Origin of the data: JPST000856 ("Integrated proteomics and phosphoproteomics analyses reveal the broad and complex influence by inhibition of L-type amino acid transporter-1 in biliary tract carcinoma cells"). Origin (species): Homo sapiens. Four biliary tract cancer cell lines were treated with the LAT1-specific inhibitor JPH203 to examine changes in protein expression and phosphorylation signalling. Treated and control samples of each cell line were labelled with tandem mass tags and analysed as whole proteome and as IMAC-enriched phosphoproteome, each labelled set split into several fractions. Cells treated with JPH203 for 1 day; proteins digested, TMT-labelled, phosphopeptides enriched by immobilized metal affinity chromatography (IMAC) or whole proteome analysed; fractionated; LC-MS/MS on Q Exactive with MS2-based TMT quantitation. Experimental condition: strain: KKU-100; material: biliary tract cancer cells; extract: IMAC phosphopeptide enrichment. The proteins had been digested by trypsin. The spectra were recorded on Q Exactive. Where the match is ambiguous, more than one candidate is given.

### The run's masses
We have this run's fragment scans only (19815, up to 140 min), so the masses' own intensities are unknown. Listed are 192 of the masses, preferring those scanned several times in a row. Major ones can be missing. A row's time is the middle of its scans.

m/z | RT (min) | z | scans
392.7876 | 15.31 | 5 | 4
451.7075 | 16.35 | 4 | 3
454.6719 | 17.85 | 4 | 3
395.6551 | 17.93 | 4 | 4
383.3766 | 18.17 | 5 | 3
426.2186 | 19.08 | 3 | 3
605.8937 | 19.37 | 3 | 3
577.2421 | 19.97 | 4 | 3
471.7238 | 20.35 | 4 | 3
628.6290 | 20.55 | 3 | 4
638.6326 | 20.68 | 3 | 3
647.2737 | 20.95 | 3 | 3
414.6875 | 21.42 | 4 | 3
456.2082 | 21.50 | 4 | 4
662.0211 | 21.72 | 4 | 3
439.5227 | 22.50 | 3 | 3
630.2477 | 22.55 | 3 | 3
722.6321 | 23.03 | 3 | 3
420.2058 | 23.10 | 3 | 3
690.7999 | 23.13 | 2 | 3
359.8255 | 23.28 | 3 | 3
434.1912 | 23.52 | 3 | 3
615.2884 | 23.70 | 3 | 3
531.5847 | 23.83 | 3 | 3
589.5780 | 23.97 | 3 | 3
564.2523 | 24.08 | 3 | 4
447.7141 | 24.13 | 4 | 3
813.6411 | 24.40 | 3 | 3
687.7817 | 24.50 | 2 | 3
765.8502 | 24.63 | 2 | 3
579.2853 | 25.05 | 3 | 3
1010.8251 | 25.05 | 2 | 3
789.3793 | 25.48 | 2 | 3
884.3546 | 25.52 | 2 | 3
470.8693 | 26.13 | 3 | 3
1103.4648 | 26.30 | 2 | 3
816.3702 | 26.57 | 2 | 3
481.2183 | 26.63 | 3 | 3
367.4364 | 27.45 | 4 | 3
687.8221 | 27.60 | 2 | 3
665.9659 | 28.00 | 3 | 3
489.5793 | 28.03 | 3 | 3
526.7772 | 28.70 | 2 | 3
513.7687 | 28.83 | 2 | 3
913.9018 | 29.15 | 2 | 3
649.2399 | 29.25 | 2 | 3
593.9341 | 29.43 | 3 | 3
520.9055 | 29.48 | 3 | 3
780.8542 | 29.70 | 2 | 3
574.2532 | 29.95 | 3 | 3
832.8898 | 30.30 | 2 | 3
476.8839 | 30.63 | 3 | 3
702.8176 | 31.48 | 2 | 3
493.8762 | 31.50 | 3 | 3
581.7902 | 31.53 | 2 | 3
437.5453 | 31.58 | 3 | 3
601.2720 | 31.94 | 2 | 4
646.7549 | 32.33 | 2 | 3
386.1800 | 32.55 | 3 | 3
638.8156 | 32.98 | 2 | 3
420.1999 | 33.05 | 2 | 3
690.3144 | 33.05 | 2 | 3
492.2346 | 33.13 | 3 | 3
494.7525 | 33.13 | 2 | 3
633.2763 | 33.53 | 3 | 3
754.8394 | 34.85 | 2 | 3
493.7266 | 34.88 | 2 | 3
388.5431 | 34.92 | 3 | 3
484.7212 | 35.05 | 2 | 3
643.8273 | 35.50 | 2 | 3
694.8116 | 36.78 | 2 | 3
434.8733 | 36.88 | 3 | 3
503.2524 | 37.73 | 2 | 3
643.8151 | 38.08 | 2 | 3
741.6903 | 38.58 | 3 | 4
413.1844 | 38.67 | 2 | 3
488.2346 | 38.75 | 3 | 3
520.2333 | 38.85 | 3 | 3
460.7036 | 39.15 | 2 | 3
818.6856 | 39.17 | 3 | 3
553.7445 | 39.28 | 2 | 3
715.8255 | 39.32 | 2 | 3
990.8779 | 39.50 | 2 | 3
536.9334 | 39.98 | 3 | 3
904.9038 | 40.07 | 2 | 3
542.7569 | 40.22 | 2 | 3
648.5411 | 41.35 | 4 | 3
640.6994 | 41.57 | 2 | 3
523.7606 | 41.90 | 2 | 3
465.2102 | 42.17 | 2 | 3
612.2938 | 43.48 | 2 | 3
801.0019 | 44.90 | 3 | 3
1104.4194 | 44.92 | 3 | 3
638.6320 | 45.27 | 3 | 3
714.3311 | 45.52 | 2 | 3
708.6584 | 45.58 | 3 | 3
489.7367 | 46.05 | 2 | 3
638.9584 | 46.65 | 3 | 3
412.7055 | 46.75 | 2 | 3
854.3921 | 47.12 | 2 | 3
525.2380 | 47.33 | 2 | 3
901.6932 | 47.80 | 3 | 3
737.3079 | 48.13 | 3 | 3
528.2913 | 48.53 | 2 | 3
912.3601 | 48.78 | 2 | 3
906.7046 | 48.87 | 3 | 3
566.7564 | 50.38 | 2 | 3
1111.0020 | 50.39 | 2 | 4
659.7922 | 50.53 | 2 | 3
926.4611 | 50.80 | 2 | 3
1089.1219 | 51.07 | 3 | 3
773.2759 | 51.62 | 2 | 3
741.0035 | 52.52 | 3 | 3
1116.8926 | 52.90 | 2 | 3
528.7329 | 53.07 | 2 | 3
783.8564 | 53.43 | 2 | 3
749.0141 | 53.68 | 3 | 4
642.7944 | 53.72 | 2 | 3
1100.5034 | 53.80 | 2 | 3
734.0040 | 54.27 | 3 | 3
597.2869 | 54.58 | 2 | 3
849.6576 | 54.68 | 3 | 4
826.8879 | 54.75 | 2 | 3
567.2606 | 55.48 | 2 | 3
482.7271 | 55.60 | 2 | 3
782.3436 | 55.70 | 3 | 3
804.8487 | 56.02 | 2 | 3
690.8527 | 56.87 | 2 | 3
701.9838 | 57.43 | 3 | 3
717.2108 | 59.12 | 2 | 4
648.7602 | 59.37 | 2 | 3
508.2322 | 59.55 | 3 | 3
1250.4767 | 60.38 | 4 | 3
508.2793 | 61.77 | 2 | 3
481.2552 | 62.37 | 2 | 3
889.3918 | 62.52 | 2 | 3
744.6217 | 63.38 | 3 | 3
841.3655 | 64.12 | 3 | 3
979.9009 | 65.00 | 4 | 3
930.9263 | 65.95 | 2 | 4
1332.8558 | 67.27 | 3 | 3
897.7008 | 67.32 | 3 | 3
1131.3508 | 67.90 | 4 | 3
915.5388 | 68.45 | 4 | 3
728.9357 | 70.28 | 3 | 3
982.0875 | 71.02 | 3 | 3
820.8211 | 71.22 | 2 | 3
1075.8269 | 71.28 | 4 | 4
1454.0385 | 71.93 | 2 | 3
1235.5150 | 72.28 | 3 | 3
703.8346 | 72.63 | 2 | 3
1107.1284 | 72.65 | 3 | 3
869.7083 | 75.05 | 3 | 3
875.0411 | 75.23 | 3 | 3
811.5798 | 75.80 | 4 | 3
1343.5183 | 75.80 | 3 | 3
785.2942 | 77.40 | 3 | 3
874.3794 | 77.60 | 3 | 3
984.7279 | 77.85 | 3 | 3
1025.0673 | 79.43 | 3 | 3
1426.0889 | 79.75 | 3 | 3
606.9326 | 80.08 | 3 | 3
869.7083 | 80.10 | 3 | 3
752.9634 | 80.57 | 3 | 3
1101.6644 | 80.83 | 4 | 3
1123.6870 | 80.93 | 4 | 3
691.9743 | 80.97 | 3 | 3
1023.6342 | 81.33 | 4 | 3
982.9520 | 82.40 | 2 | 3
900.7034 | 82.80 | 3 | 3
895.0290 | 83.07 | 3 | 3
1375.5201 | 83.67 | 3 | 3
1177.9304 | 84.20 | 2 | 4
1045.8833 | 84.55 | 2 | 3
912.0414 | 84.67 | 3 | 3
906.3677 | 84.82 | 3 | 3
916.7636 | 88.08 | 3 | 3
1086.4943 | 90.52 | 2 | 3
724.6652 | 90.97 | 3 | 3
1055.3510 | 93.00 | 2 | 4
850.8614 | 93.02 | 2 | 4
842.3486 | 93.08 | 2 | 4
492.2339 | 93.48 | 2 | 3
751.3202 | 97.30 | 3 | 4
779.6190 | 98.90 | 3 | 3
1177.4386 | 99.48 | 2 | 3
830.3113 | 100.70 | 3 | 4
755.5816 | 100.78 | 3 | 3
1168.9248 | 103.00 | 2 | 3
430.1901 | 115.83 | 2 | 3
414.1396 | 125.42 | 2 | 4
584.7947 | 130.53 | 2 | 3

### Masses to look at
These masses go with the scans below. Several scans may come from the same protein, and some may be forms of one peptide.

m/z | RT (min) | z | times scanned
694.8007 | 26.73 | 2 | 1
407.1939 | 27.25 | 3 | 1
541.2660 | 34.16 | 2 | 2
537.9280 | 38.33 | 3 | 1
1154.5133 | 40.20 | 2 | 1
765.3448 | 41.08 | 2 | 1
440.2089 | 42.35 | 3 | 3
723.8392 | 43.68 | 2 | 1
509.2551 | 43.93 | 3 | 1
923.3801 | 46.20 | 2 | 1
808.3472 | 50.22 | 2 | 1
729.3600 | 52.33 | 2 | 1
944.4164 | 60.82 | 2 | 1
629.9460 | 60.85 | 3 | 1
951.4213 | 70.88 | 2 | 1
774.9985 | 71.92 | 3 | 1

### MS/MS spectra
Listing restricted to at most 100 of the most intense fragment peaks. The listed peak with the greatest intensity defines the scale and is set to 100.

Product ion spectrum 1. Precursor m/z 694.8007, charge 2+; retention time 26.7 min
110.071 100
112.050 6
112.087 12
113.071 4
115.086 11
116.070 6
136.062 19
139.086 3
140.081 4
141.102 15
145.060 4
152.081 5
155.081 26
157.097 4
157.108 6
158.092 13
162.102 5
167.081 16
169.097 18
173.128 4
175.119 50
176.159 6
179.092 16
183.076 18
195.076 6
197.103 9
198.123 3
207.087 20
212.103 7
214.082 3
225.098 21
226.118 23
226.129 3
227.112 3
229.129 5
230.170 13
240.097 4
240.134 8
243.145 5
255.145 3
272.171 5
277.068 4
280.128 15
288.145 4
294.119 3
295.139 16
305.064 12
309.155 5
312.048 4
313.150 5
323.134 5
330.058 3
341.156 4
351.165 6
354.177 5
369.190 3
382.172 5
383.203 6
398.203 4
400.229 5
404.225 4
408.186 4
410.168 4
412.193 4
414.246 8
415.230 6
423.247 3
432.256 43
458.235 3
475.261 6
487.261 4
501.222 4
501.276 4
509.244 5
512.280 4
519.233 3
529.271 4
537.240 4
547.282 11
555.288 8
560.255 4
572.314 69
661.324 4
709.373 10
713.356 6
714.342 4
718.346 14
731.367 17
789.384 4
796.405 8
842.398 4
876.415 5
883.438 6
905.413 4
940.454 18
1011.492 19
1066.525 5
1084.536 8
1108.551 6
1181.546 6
First choice: [+42.0106]-S[+79.9663]APAGSSHPAASAR [99%]
From: Protein transport protein Sec24B (SEC24B, O95487)
Fragment annotation:
m/z 110.071: H immonium
m/z 112.087: R-NH3 immonium
m/z 157.108: y(1)-H2O
m/z 158.092: y(1)-NH3
m/z 175.119: y(1)
m/z 183.076: b(2)-H3PO4
m/z 226.118: int. PAG
m/z 229.129: y(2)-NH3
m/z 240.134: int. APA
m/z 280.128: b(3)-H3PO4
m/z 313.150: int. PAGS
m/z 351.165: b(4)-H3PO4
m/z 398.203: int. PAASA
m/z 404.225: y(4)
m/z 408.186: b(5)-H3PO4
m/z 458.235: y(5)-NH3
m/z 475.261: y(5)
m/z 537.240: int. PAGSSH
m/z 555.288: y(6)-NH3
m/z 572.314: y(6)
m/z 709.373: y(7)
m/z 796.405: y(8)
m/z 883.438: y(9)
m/z 940.454: y(10)
m/z 1011.492: y(11)
m/z 1108.551: y(12)

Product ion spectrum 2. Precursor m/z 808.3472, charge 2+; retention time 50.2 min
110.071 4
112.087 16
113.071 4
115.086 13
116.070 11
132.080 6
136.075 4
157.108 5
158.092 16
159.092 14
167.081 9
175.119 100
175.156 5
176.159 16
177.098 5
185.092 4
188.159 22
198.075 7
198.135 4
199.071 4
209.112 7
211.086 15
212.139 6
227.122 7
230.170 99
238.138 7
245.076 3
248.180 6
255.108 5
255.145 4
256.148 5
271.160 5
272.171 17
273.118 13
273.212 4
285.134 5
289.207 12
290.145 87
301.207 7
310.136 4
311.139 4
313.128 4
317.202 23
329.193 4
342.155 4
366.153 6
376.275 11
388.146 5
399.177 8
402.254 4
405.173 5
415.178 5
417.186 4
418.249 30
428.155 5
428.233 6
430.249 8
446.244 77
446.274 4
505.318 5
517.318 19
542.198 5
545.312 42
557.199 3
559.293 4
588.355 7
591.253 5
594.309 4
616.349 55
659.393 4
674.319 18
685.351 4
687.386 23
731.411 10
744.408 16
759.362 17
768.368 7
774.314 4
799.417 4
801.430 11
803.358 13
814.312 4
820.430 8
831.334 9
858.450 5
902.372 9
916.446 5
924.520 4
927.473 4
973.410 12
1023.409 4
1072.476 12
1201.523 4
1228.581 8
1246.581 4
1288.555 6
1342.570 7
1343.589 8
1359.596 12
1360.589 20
First choice: [+229.1629]-SEVAAGGGS[+79.9663]WDDR [90%]
From: Microtubule-associated protein 1S (MAP1S, Q66K74)
Fragment annotation:
m/z 112.087: R-NH3 immonium
m/z 157.108: y(1)-H2O
m/z 158.092: y(1)-NH3
m/z 159.092: W immonium
m/z 175.119: y(1)
m/z 230.170: intact tag
m/z 273.118: y(2)-NH3
m/z 289.207: a(1)
m/z 290.145: y(2)
m/z 317.202: b(1)
m/z 388.146: y(3)-NH3
m/z 405.173: y(3)
m/z 418.249: a(2)
m/z 428.233: b(2)-H2O
m/z 446.244: b(2)
m/z 517.318: a(3)
m/z 545.312: b(3)
m/z 588.355: a(4)
m/z 591.253: y(4)
m/z 616.349: b(4)
m/z 659.393: a(5)
m/z 687.386: b(5)
m/z 744.408: b(6)
m/z 759.362: precursor-H3PO4²⁺
m/z 774.314: y(7)-H3PO4
m/z 801.430: b(7)
m/z 831.334: y(8)-H3PO4
m/z 858.450: b(8)
m/z 902.372: y(9)-H3PO4
m/z 927.473: b(9)-H3PO4
m/z 973.410: y(10)-H3PO4
m/z 1072.476: y(11)-H3PO4
m/z 1201.523: y(12)-H3PO4
m/z 1228.581: b(11)-H3PO4

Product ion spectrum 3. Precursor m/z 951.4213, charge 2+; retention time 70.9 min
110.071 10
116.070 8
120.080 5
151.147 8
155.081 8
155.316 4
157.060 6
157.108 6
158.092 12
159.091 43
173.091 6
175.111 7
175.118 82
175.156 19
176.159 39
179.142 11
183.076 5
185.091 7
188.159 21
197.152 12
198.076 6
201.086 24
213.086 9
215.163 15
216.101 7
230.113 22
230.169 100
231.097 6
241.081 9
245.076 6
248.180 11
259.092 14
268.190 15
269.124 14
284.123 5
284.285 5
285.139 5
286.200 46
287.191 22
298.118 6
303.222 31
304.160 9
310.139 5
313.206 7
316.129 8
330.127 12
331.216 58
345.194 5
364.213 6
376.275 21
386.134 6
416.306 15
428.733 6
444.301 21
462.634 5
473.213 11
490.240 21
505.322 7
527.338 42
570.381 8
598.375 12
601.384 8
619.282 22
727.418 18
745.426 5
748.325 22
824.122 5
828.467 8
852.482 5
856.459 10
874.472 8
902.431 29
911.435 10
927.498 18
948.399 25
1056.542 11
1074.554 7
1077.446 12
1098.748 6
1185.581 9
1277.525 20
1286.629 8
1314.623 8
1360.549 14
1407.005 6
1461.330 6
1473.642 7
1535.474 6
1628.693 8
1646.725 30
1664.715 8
First choice: [+229.1629]-TLT[+79.9663]AEEAEEEWER [99%]
From: General transcription factor IIF subunit 1 (GTF2F1, P35269)
Fragment annotation:
m/z 157.108: y(1)-H2O
m/z 158.092: y(1)-NH3
m/z 159.091: W immonium
m/z 173.091: int. AE-CO
m/z 175.118: y(1)
m/z 183.076: int. AE-H2O
m/z 201.086: int. AE
m/z 230.169: intact tag
m/z 231.097: int. EE-CO
m/z 241.081: int. EE-H2O
m/z 259.092: int. EE
m/z 298.118: int. EW-H2O
m/z 303.222: a(1)
m/z 304.160: y(2)
m/z 316.129: int. EW
m/z 330.127: int. AEE
m/z 331.216: b(1)
m/z 416.306: a(2)
m/z 444.301: b(2)
m/z 473.213: y(3)-NH3
m/z 490.240: y(3)
m/z 527.338: b(3)-H3PO4
m/z 598.375: b(4)-H3PO4
m/z 619.282: y(4)
m/z 727.418: b(5)-H3PO4
m/z 748.325: y(5)
m/z 856.459: b(6)-H3PO4
m/z 902.431: precursor-H3PO4²⁺
m/z 927.498: b(7)-H3PO4
m/z 948.399: y(7)
m/z 1056.542: b(8)-H3PO4
m/z 1077.446: y(8)
m/z 1185.581: b(9)-H3PO4
m/z 1277.525: y(10)
m/z 1314.623: b(10)-H3PO4
m/z 1473.642: y(12)-H3PO4

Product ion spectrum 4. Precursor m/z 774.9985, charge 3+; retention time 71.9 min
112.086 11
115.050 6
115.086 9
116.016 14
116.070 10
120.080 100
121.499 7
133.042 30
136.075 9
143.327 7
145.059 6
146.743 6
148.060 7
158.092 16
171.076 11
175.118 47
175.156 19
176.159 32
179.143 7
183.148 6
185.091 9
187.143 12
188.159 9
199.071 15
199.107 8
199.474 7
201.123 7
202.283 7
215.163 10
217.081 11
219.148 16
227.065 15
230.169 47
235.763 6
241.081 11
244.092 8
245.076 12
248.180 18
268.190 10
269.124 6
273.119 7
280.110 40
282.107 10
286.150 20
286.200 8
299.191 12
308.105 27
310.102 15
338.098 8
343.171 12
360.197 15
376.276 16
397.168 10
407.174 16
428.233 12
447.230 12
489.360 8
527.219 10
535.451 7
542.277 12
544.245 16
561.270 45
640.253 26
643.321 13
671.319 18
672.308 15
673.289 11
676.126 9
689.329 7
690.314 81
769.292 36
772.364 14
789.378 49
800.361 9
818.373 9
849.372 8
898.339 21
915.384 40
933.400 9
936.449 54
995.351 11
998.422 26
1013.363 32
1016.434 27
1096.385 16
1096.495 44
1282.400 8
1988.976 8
First choice: [+229.1629]-S[+79.9663]ENEEDTLC[+57.0215]FVENSGQR [99%]
From: Deoxynucleotidyltransferase terminal-interacting protein 2 (DNTTIP2, Q5QJE6)
Fragment annotation:
m/z 112.086: R-NH3 immonium
m/z 120.080: F immonium
m/z 133.042: C(cam) immonium
m/z 145.059: int. SG
m/z 158.092: y(1)-NH3
m/z 175.118: y(1)
m/z 199.071: int. DT-H2O
m/z 217.081: int. DT
m/z 227.065: int. ED-H2O
m/z 230.169: intact tag
m/z 244.092: int. EN
m/z 245.076: int. ED
m/z 273.119: int. SGQ
m/z 280.110: int. C[+57.0215]F-CO
m/z 286.150: y(2)-NH3
m/z 308.105: int. C[+57.0215]F
m/z 343.171: y(3)-NH3
m/z 360.197: y(3)
m/z 397.168: b(1)
m/z 407.174: int. C[+57.0215]FV
m/z 428.233: b(2)-H3PO4
m/z 447.230: y(4)
m/z 542.277: b(3)-H3PO4
m/z 544.245: y(5)-NH3
m/z 561.270: y(5)
m/z 640.253: b(3)
m/z 671.319: b(4)-H3PO4
m/z 672.308: y(6)-H2O
m/z 673.289: y(6)-NH3
m/z 690.314: y(6)
m/z 769.292: b(4)
m/z 772.364: y(7)-NH3
m/z 789.378: y(7)
m/z 800.361: b(5)-H3PO4
m/z 898.339: b(5)
m/z 915.384: b(6)-H3PO4
m/z 936.449: y(8)
m/z 995.351: b(6)-H2O
m/z 1013.363: b(6)
m/z 1016.434: b(7)-H3PO4
m/z 1096.385: b(7)-H2O
m/z 1096.495: y(9)

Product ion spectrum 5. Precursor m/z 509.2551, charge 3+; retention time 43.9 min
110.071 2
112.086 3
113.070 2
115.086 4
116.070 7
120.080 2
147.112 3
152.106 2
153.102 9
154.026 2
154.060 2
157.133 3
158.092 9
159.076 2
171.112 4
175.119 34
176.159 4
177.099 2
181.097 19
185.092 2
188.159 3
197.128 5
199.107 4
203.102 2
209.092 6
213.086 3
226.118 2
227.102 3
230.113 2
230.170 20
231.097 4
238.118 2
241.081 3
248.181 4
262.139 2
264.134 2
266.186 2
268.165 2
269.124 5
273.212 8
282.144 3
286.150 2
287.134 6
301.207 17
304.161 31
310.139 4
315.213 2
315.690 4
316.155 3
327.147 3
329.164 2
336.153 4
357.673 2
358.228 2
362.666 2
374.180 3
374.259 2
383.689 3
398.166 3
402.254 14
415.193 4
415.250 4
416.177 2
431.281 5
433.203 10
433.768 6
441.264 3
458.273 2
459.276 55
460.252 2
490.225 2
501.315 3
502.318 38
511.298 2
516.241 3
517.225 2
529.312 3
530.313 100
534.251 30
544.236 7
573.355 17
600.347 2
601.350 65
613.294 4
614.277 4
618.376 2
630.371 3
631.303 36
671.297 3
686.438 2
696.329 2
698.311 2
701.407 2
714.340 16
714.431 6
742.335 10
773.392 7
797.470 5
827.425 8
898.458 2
First choice: [+229.1629]-ATGAALT[+79.9663]PTEER [99%]
From: Unconventional myosin-IXb (MYO9B, Q13459)
Fragment annotation:
m/z 112.086: R-NH3 immonium
m/z 158.092: y(1)-NH3
m/z 159.076: int. TG
m/z 171.112: int. PT-CO
m/z 175.119: y(1)
m/z 181.097: int. PT-H2O
m/z 199.107: int. PT
m/z 203.102: int. TE-CO
m/z 213.086: int. TE-H2O
m/z 230.113: int. TGA
m/z 230.170: intact tag
m/z 231.097: int. TE
m/z 273.212: a(1)
m/z 286.150: y(2)-H2O
m/z 287.134: y(2)-NH3
m/z 301.207: b(1)
m/z 304.161: y(2)
m/z 316.155: y(5)²⁺
m/z 357.673: y(6)-H3PO4²⁺
m/z 374.259: a(2)
m/z 402.254: b(2)
m/z 415.193: y(3)-H2O
m/z 416.177: y(3)-NH3
m/z 431.281: a(3)
m/z 433.203: y(3)
m/z 441.264: b(3)-H2O
m/z 459.276: b(3)
m/z 502.318: a(4)
m/z 516.241: y(4)-H2O
m/z 517.225: y(4)-NH3
m/z 530.313: b(4)
m/z 534.251: y(4)
m/z 573.355: a(5)
m/z 601.350: b(5)
m/z 613.294: y(5)-H2O
m/z 614.277: y(5)-NH3
m/z 631.303: y(5)
m/z 686.438: a(6)
m/z 714.340: y(6)-H3PO4
m/z 714.431: b(6)
m/z 797.470: b(7)-H3PO4
m/z 827.425: y(7)-H3PO4
m/z 898.458: y(8)-H3PO4

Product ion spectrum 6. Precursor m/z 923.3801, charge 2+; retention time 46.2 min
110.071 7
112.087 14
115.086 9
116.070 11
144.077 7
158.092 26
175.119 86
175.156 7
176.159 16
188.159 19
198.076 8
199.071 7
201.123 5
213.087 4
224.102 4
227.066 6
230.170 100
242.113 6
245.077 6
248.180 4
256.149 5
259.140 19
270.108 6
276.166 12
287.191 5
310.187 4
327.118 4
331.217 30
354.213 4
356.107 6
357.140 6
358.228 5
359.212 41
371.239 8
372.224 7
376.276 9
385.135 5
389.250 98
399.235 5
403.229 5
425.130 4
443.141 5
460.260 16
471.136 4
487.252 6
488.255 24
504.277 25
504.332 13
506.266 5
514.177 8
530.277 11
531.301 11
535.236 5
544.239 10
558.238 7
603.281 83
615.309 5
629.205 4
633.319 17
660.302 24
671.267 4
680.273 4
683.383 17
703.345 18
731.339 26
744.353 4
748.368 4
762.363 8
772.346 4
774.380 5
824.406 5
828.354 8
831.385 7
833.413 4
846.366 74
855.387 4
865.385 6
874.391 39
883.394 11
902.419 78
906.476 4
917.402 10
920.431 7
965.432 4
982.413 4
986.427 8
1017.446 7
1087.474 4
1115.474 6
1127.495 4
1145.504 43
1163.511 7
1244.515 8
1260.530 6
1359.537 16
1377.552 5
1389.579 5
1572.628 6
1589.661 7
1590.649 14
First choice: [+229.1629]-EEDGADAS[+79.9663]EEDLTR [99%]
From: Glutamate-rich protein 1 (ERICH1, Q86X53)
Fragment annotation:
m/z 112.087: R-NH3 immonium
m/z 158.092: y(1)-NH3
m/z 175.119: y(1)
m/z 227.066: int. ED-H2O
m/z 230.170: intact tag
m/z 245.077: int. ED
m/z 259.140: y(2)-NH3
m/z 276.166: y(2)
m/z 331.217: a(1)
m/z 359.212: b(1)
m/z 371.239: y(3)-H2O
m/z 372.224: y(3)-NH3
m/z 389.250: y(3)
m/z 460.260: a(2)
m/z 487.252: y(4)-NH3
m/z 488.255: b(2)
m/z 504.277: y(4)
m/z 603.281: b(3)
m/z 615.309: y(5)-H2O
m/z 633.319: y(5)
m/z 660.302: b(4)
m/z 703.345: a(5)
m/z 731.339: b(5)
m/z 744.353: y(6)-H2O
m/z 762.363: y(6)
m/z 828.354: b(6)-H2O
m/z 831.385: y(7)-H3PO4
m/z 846.366: b(6)
m/z 874.391: precursor-H3PO4²⁺
m/z 902.419: y(8)-H3PO4
m/z 917.402: b(7)
m/z 986.427: b(8)-H3PO4
m/z 1017.446: y(9)-H3PO4
m/z 1115.474: b(9)-H3PO4
m/z 1145.504: y(11)-H3PO4
m/z 1244.515: b(10)-H3PO4
m/z 1260.530: y(12)-H3PO4
m/z 1359.537: b(11)-H3PO4
m/z 1389.579: y(13)-H3PO4

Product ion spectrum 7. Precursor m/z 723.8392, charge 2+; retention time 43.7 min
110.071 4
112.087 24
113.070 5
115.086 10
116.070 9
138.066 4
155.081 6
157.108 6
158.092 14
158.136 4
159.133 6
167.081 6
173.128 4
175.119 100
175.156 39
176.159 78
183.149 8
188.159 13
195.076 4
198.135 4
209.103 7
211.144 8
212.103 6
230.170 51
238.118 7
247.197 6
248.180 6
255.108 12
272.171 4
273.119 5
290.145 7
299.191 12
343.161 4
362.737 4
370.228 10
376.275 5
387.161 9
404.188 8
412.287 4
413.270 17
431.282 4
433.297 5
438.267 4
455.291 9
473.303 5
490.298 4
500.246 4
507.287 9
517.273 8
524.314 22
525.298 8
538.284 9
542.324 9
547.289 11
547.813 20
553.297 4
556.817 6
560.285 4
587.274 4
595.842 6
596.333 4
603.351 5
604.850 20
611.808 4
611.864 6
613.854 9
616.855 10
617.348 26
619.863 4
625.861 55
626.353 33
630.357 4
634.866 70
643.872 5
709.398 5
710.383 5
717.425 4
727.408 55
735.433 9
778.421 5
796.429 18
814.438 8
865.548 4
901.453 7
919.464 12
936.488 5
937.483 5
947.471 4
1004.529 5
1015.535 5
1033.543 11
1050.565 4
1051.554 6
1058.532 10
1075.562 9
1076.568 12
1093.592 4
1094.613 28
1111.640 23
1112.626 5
First choice: [+229.1629]-S[+79.9663]RS[+79.9663]PLLNDR [99%]
From: Serine/threonine-protein kinase PRP4 homolog (PRP4K, Q13523)
Fragment annotation:
m/z 112.087: R-NH3 immonium
m/z 157.108: y(1)-H2O
m/z 158.092: y(1)-NH3
m/z 175.119: y(1)
m/z 230.170: intact tag
m/z 273.119: y(2)-NH3
m/z 290.145: y(2)
m/z 343.161: int. LND
m/z 387.161: y(3)-NH3
m/z 404.188: y(3)
m/z 438.267: int. PLLN
m/z 455.291: b(2)-H3PO4
m/z 500.246: y(4)-NH3
m/z 517.273: y(4)
m/z 553.297: int. PLLND
m/z 630.357: y(5)
m/z 709.398: y(6)-H2O
m/z 710.383: y(6)-NH3
m/z 727.408: y(6)
m/z 796.429: y(7)-H3PO4

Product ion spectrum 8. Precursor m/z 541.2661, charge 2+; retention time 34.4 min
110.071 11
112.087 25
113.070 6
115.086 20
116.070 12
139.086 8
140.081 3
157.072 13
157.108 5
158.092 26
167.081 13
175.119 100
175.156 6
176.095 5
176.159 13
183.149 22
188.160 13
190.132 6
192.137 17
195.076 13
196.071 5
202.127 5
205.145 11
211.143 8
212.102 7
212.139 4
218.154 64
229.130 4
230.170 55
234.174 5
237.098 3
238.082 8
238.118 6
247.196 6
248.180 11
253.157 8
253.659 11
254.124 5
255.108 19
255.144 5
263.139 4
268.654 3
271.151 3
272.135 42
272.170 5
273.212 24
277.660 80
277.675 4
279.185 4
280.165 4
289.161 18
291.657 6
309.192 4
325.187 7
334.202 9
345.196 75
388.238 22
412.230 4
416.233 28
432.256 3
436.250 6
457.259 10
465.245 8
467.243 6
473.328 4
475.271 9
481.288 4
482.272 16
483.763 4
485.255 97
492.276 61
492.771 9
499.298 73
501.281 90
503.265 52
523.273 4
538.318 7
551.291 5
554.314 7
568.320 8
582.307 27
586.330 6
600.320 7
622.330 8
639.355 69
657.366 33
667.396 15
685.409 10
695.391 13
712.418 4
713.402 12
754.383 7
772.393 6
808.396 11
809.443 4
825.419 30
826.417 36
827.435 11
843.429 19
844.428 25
First choice: [+229.1629]-DAS[+79.9663]PINR [99%]
From: Serine/threonine-protein kinase PRP4 homolog (PRP4K, Q13523)
Fragment annotation:
m/z 112.087: R-NH3 immonium
m/z 157.108: y(1)-H2O
m/z 158.092: y(1)-NH3
m/z 175.119: y(1)
m/z 230.170: intact tag
m/z 271.151: y(2)-H2O
m/z 272.135: y(2)-NH3
m/z 289.161: y(2)
m/z 325.187: int. PIN
m/z 345.196: b(1)
m/z 388.238: a(2)
m/z 416.233: b(2)
m/z 481.288: y(4)-H2O
m/z 482.272: y(4)-NH3
m/z 485.255: b(3)-H3PO4
m/z 492.276: precursor-H3PO4²⁺
m/z 499.298: y(4)
m/z 568.320: y(5)-H3PO4
m/z 582.307: b(4)-H3PO4
m/z 639.355: y(6)-H3PO4
m/z 695.391: b(5)-H3PO4

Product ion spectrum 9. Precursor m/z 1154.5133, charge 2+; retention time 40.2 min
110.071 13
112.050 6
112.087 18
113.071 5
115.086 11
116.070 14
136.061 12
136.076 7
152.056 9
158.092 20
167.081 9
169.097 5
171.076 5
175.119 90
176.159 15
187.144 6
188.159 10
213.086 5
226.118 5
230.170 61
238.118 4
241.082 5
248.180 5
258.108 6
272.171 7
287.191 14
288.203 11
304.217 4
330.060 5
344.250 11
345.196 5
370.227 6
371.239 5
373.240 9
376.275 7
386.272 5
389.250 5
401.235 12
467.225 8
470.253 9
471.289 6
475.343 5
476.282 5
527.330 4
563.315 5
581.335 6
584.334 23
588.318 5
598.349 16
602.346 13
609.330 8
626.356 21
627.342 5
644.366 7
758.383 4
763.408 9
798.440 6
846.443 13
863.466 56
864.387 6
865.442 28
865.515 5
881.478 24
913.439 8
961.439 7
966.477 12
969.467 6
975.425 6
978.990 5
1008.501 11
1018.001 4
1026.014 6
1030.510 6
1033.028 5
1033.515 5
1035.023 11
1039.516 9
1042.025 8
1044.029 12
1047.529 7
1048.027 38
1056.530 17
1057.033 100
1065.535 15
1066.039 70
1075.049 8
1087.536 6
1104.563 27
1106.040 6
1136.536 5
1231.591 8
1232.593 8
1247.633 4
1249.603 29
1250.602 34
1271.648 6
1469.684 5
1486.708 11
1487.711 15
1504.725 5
First choice: [+229.1629]-GNSRPGT[+79.9663]PS[+79.9663]AEGGSTSSTLR [70%]; else [+229.1629]-GNS[+79.9663]RPGT[+79.9663]PSAEGGSTSSTLR [15%]; else other [15%]
The doubt is over which residue is modified.
From: General transcription factor IIF subunit 1 (GTF2F1, P35269)
Fragment annotation for the leading candidate:
m/z 112.087: R-NH3 immonium
m/z 158.092: y(1)-NH3
m/z 175.119: y(1)
m/z 230.170: intact tag
m/z 258.108: int. AEG
m/z 287.191: b(1)
m/z 288.203: y(2)
m/z 371.239: y(3)-H2O
m/z 373.240: a(2)
m/z 389.250: y(3)
m/z 401.235: b(2)
m/z 470.253: b(3)-H2O
m/z 476.282: y(4)
m/z 563.315: y(5)
m/z 626.356: b(4)-H2O
m/z 627.342: b(4)-NH3
m/z 644.366: b(4)
m/z 798.440: b(6)
m/z 865.442: y(9)
m/z 881.478: b(7)-H3PO4
m/z 961.439: b(7)-H2O
m/z 1231.591: y(13)-H3PO4
m/z 1232.593: y(13)-H3PO4+i

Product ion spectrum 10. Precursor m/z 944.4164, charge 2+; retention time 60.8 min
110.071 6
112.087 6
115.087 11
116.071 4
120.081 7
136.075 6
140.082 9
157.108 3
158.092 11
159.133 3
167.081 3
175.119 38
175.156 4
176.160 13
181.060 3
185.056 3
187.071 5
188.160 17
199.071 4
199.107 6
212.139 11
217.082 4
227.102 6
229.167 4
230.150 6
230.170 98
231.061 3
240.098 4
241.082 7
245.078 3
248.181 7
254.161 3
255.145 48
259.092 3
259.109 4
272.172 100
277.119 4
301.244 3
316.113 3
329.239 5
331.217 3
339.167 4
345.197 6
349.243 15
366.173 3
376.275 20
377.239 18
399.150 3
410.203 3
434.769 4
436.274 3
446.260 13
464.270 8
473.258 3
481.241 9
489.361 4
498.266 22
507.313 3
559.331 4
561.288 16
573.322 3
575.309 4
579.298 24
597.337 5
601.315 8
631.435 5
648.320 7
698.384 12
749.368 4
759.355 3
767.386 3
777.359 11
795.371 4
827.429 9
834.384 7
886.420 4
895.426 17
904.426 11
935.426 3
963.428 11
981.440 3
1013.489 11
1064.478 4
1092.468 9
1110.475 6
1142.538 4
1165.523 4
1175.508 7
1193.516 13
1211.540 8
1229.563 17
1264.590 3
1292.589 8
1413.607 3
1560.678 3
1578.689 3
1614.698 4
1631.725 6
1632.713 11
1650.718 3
First choice: [+229.1629]-FSDS[+79.9663]EGEETVPEPR [95%]
From: Battenin (CLN3, Q13286)
Fragment annotation:
m/z 112.087: R-NH3 immonium
m/z 120.081: F immonium
m/z 157.108: y(1)-H2O
m/z 158.092: y(1)-NH3
m/z 175.119: y(1)
m/z 187.071: int. EG
m/z 199.107: int. PE-CO
m/z 227.102: int. PE
m/z 230.170: intact tag
m/z 241.082: int. EE-H2O
m/z 254.161: y(2)-H2O
m/z 255.145: y(2)-NH3
m/z 259.092: int. EE
m/z 272.172: y(2)
m/z 316.113: int. EGE
m/z 349.243: a(1)
m/z 377.239: b(1)
m/z 436.274: a(2)
m/z 446.260: b(2)-H2O
m/z 464.270: b(2)
m/z 481.241: y(4)-NH3
m/z 498.266: y(4)
m/z 561.288: b(3)-H2O
m/z 579.298: b(3)
m/z 597.337: y(5)
m/z 648.320: b(4)-H3PO4
m/z 698.384: y(6)
m/z 777.359: b(5)-H3PO4
m/z 827.429: y(7)
m/z 834.384: b(6)-H3PO4
m/z 895.426: precursor-H3PO4²⁺
m/z 963.428: b(7)-H3PO4
m/z 1013.489: y(9)
m/z 1092.468: b(8)-H3PO4
m/z 1142.538: y(10)
m/z 1193.516: b(9)-H3PO4
m/z 1292.589: b(10)-H3PO4
m/z 1413.607: y(13)-H3PO4

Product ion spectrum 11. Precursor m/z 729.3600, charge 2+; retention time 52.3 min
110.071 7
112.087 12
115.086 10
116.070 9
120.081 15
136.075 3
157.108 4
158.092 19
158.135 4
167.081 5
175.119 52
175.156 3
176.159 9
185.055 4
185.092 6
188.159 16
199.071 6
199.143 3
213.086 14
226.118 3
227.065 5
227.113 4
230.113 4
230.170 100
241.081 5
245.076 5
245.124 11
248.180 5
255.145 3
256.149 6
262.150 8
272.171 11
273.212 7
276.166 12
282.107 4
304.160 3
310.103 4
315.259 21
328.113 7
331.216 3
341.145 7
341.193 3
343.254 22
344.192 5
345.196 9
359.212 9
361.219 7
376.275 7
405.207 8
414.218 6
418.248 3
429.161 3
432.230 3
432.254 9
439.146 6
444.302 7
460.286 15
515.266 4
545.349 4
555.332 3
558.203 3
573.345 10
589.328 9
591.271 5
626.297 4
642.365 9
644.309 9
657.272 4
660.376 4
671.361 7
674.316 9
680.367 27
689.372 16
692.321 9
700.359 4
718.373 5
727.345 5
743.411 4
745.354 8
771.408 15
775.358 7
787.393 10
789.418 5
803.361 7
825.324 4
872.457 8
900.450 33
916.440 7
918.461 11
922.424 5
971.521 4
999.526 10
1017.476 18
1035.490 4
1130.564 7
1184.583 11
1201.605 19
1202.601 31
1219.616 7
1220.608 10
First choice: [+229.1629]-ITES[+79.9663]EEVVSR [99%]
From: Prelamin-A/C (LMNA, P02545)
Fragment annotation:
m/z 112.087: R-NH3 immonium
m/z 157.108: y(1)-H2O
m/z 158.092: y(1)-NH3
m/z 175.119: y(1)
m/z 230.170: intact tag
m/z 245.124: y(2)-NH3
m/z 262.150: y(2)
m/z 315.259: a(1)
m/z 343.254: b(1)
m/z 344.192: y(3)-NH3
m/z 361.219: y(3)
m/z 444.302: b(2)
m/z 460.286: y(4)
m/z 545.349: a(3)
m/z 555.332: b(3)-H2O
m/z 573.345: b(3)
m/z 589.328: y(5)
m/z 642.365: b(4)-H3PO4
m/z 680.367: precursor-H3PO4²⁺
m/z 700.359: y(6)-H2O
m/z 718.373: y(6)
m/z 771.408: b(5)-H3PO4
m/z 787.393: y(7)-H3PO4
m/z 900.450: b(6)-H3PO4
m/z 916.440: y(8)-H3PO4
m/z 999.526: b(7)-H3PO4
m/z 1017.476: y(9)-H3PO4

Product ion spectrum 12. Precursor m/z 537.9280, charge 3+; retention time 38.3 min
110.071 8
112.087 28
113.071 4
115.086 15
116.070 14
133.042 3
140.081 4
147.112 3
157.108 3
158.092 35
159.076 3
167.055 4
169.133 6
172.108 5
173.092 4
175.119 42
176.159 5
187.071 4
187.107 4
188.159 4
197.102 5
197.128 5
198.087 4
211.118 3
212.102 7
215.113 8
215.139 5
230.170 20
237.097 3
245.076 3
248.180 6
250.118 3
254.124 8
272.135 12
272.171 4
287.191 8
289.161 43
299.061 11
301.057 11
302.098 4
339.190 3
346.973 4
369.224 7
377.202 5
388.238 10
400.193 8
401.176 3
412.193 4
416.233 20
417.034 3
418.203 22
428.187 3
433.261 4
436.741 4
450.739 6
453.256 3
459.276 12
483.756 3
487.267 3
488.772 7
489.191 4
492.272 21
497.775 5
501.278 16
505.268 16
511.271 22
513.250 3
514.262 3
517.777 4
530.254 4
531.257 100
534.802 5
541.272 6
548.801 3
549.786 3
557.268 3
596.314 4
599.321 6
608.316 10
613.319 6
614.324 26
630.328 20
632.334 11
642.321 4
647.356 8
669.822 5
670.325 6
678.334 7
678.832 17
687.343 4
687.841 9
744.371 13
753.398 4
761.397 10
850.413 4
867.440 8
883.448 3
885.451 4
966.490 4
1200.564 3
First choice: [+229.1629]-GEDVNRT[+79.9663]LEGGR [99%]
From: Myotrophin (MTPN, P58546)
Fragment annotation:
m/z 112.087: R-NH3 immonium
m/z 157.108: y(1)-H2O
m/z 158.092: y(1)-NH3
m/z 159.076: int. EG-CO
m/z 175.119: y(1)
m/z 187.071: int. EG
m/z 215.113: y(2)-NH3
m/z 230.170: intact tag
m/z 245.076: int. ED
m/z 272.135: y(3)-NH3
m/z 287.191: b(1)
m/z 289.161: y(3)
m/z 388.238: a(2)
m/z 400.193: y(4)-H2O
m/z 401.176: y(4)-NH3
m/z 416.233: b(2)
m/z 418.203: y(4)
m/z 450.739: b(6)²⁺
m/z 492.272: y(9)-H3PO4²⁺
m/z 505.268: precursor-H3PO4³⁺
m/z 513.250: b(3)-H2O
m/z 514.262: y(5)-NH3
m/z 531.257: b(3)
m/z 548.801: b(8)-H3PO4²⁺
m/z 549.786: y(10)-H3PO4²⁺
m/z 613.319: b(9)-H3PO4²⁺
m/z 614.324: y(6)-H3PO4
m/z 630.328: b(4)
m/z 744.371: b(5)
m/z 883.448: b(6)-NH3

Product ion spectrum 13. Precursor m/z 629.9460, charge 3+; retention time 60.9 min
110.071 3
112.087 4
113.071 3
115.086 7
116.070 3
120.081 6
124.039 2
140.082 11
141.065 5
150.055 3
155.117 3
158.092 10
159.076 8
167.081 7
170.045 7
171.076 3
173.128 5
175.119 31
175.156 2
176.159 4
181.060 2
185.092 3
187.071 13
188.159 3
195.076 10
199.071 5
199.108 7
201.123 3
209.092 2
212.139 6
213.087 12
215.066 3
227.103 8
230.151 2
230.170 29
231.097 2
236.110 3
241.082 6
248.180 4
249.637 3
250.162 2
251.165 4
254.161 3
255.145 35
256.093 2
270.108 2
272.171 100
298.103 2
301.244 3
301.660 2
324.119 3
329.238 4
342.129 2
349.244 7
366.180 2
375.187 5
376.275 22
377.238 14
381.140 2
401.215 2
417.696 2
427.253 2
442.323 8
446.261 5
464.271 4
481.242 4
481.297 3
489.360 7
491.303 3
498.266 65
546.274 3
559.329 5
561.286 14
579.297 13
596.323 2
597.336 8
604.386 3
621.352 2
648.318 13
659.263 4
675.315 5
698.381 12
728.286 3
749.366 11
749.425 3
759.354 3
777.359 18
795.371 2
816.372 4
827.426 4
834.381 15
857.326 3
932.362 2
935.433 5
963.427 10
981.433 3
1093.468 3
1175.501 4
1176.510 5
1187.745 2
The same neutral mass as scan 10, at another charge and at about the same time. The peaks in common include that scan's b(2), b(3), y(1), y(2), y(4), y(5), y(6) and y(7).
First choice: [+229.1629]-FSDS[+79.9663]EGEETVPEPR [75%]; else [+229.1629]-FS[+79.9663]DSEGEETVPEPR [25%]
The doubt is over which residue is modified.
From: Battenin (CLN3, Q13286)
Fragment annotation for the leading candidate:
m/z 112.087: R-NH3 immonium
m/z 120.081: F immonium
m/z 158.092: y(1)-NH3
m/z 159.076: int. EG-CO
m/z 173.128: int. TV-CO
m/z 175.119: y(1)
m/z 187.071: int. EG
m/z 199.108: int. PE-CO
m/z 201.123: int. TV
m/z 209.092: int. PE-H2O
m/z 213.087: int. ET-H2O
m/z 227.103: int. PE
m/z 230.170: intact tag
m/z 231.097: int. ET
m/z 249.637: y(4)²⁺
m/z 254.161: y(2)-H2O
m/z 255.145: y(2)-NH3
m/z 272.171: y(2)
m/z 349.244: a(1)
m/z 377.238: b(1)
m/z 401.215: y(3)
m/z 446.261: b(2)-H2O
m/z 464.271: b(2)
m/z 481.242: y(4)-NH3
m/z 498.266: y(4)
m/z 561.286: b(3)-H2O
m/z 579.297: b(3)
m/z 597.336: y(5)
m/z 648.318: b(4)-H3PO4
m/z 698.381: y(6)
m/z 728.286: b(4)-H2O
m/z 777.359: b(5)-H3PO4
m/z 827.426: y(7)
m/z 834.381: b(6)-H3PO4
m/z 857.326: b(5)-H2O
m/z 932.362: b(6)
m/z 963.427: b(7)-H3PO4

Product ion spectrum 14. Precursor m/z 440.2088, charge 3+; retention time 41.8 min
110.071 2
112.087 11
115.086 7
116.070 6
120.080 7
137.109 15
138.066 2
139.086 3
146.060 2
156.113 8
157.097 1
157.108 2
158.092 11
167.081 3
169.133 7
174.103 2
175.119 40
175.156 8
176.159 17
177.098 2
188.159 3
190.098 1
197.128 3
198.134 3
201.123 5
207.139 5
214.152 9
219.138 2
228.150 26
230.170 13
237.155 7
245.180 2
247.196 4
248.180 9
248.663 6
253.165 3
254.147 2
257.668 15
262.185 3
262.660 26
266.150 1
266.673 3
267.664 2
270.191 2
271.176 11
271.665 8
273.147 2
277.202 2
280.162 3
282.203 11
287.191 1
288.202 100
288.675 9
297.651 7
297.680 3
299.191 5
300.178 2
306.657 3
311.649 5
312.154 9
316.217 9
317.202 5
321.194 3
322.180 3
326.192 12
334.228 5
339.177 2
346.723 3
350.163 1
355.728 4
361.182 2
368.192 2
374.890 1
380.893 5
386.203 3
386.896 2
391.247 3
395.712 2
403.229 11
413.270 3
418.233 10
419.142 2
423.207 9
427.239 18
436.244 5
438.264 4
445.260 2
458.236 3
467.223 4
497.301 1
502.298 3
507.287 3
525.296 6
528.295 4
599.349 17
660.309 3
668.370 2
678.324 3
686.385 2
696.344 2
First choice: [+229.1629]-S[+79.9663]RS[+79.9663]PVDLR [99%]
From: Serine/threonine-protein kinase PRP4 homolog (PRP4K, Q13523)
Fragment annotation:
m/z 112.087: R-NH3 immonium
m/z 157.108: y(1)-H2O
m/z 158.092: y(1)-NH3
m/z 175.119: y(1)
m/z 228.150: b(2)-H3PO4²⁺
m/z 230.170: intact tag
m/z 270.191: y(2)-H2O
m/z 271.176: y(2)-NH3
m/z 288.202: y(2)
m/z 300.178: y(5)²⁺
m/z 311.649: b(3)-H3PO4²⁺
m/z 312.154: int. PVD
m/z 386.203: y(3)-NH3
m/z 403.229: y(3)
m/z 467.223: b(6)-H3PO4²⁺
m/z 502.298: y(4)
m/z 599.349: y(5)
m/z 668.370: y(6)-H3PO4

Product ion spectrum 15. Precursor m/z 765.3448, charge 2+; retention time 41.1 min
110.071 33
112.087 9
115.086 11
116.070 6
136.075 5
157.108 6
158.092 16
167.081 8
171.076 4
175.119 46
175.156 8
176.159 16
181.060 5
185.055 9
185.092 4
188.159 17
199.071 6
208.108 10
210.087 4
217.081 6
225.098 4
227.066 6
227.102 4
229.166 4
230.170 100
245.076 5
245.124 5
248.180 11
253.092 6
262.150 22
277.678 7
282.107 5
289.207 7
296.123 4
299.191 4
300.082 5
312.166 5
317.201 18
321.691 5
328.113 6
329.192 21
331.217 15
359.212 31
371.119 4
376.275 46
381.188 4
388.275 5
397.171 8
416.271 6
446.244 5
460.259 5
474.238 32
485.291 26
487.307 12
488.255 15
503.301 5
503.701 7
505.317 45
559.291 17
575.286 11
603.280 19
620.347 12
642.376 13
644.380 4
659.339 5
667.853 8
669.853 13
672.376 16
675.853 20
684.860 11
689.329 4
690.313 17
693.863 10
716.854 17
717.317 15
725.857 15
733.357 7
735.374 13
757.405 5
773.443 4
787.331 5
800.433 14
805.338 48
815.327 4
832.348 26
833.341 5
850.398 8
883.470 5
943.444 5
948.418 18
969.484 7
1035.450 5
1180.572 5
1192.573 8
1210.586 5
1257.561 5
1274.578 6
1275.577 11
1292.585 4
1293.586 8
First choice: [+229.1629]-EEALQM[+15.9949]SS[+79.9663]PGR [80%]; else [+229.1629]-EEALQM[+15.9949]S[+79.9663]SPGR [20%]
The doubt is over which residue is modified.
From: Putative Polycomb group protein ASXL2 (ASXL2, Q76L83)
Fragment annotation for the leading candidate:
m/z 112.087: R-NH3 immonium
m/z 157.108: y(1)-H2O
m/z 158.092: y(1)-NH3
m/z 175.119: y(1)
m/z 230.170: intact tag
m/z 312.166: y(3)-NH3
m/z 329.192: y(3)
m/z 331.217: a(1)
m/z 359.212: b(1)
m/z 460.259: a(2)
m/z 488.255: b(2)
m/z 559.291: b(3)
m/z 644.380: a(4)
m/z 672.376: b(4)
m/z 800.433: b(5)
m/z 883.470: b(6)-CH4SO

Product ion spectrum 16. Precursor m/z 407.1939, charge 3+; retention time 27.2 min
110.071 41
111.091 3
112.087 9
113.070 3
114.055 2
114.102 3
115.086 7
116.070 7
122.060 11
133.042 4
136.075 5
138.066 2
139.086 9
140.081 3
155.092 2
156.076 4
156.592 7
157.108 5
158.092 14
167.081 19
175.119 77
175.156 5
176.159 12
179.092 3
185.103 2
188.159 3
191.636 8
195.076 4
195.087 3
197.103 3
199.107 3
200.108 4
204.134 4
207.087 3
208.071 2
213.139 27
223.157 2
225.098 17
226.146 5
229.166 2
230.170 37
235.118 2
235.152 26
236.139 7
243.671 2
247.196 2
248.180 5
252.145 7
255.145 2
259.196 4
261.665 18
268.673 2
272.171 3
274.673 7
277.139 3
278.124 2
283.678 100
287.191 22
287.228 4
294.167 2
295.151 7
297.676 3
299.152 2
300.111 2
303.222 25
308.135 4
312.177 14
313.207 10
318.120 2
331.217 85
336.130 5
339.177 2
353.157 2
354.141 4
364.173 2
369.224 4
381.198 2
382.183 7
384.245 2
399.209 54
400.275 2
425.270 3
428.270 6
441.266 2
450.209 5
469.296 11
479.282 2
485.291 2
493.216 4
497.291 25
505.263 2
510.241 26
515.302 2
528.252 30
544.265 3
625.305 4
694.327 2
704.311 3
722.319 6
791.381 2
First choice: [+229.1629]-TPS[+79.9663]PESHR [99%]
From: Microtubule-associated protein 1S (MAP1S, Q66K74)
Fragment annotation:
m/z 110.071: H immonium
m/z 112.087: R-NH3 immonium
m/z 156.592: y(2)²⁺
m/z 157.108: y(1)-H2O
m/z 158.092: y(1)-NH3
m/z 175.119: y(1)
m/z 197.103: int. SH-CO
m/z 200.108: y(3)²⁺
m/z 207.087: int. SH-H2O
m/z 225.098: int. SH
m/z 230.170: intact tag
m/z 294.167: y(2)-H2O
m/z 295.151: y(2)-NH3
m/z 303.222: a(1)
m/z 312.177: y(2)
m/z 331.217: b(1)
m/z 336.130: int. ESH-H2O
m/z 354.141: int. ESH
m/z 381.198: y(3)-H2O
m/z 382.183: y(3)-NH3
m/z 399.209: y(3)
m/z 400.275: a(2)
m/z 428.270: b(2)
m/z 497.291: b(3)-H3PO4
m/z 510.241: y(4)-H2O
m/z 528.252: y(4)
m/z 625.305: y(5)
m/z 694.327: y(6)-H3PO4
m/z 791.381: y(7)-H3PO4

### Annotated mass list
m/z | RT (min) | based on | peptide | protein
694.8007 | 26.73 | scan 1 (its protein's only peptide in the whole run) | [+42.0106]-S[+79.9663]APAGSSHPAASAR | SEC24B (rests on one peptide)
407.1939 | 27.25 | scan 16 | [+229.1629]-TPS[+79.9663]PESHR | MAP1S
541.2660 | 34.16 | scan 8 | [+229.1629]-DAS[+79.9663]PINR | PRP4K
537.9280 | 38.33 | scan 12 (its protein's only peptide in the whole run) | [+229.1629]-GEDVNRT[+79.9663]LEGGR | MTPN (rests on one peptide)
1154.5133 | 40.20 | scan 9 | [+229.1629]-GNSRPGT[+79.9663]PS[+79.9663]AEGGSTSSTLR (site uncertain) | GTF2F1
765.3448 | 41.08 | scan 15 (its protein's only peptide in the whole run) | [+229.1629]-EEALQM[+15.9949]SS[+79.9663]PGR (site uncertain) | ASXL2 (rests on one peptide)
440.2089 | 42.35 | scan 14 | [+229.1629]-S[+79.9663]RS[+79.9663]PVDLR | PRP4K
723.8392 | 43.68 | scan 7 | [+229.1629]-S[+79.9663]RS[+79.9663]PLLNDR | PRP4K
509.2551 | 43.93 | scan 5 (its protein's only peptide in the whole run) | [+229.1629]-ATGAALT[+79.9663]PTEER | MYO9B (rests on one peptide)
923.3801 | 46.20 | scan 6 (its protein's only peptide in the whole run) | [+229.1629]-EEDGADAS[+79.9663]EEDLTR | ERICH1 (rests on one peptide)
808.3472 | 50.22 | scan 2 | [+229.1629]-SEVAAGGGS[+79.9663]WDDR | MAP1S
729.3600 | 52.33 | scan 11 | [+229.1629]-ITES[+79.9663]EEVVSR | LMNA
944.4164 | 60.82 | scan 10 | [+229.1629]-FSDS[+79.9663]EGEETVPEPR | CLN3
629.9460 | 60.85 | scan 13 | [+229.1629]-FSDS[+79.9663]EGEETVPEPR (site uncertain) | CLN3
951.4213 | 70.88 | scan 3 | [+229.1629]-TLT[+79.9663]AEEAEEEWER | GTF2F1
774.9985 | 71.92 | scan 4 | [+229.1629]-S[+79.9663]ENEEDTLC[+57.0215]FVENSGQR | DNTTIP2

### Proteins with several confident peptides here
- Scans 2 and 16: 2 peptides of Microtubule-associated protein 1S (MAP1S, Q66K74). These scans cover residues 313-325 and 638-645 of its 1059 residues.
- Scans 3 and 9: 2 peptides of General transcription factor IIF subunit 1 (GTF2F1, P35269). These scans cover residues 154-166 and 383-402 of its 517 residues.
- Scans 7, 8 and 14: 3 peptides of Serine/threonine-protein kinase PRP4 homolog (PRP4K, Q13523). These scans cover residues 292-299, 366-374 and 429-435 of its 1007 residues.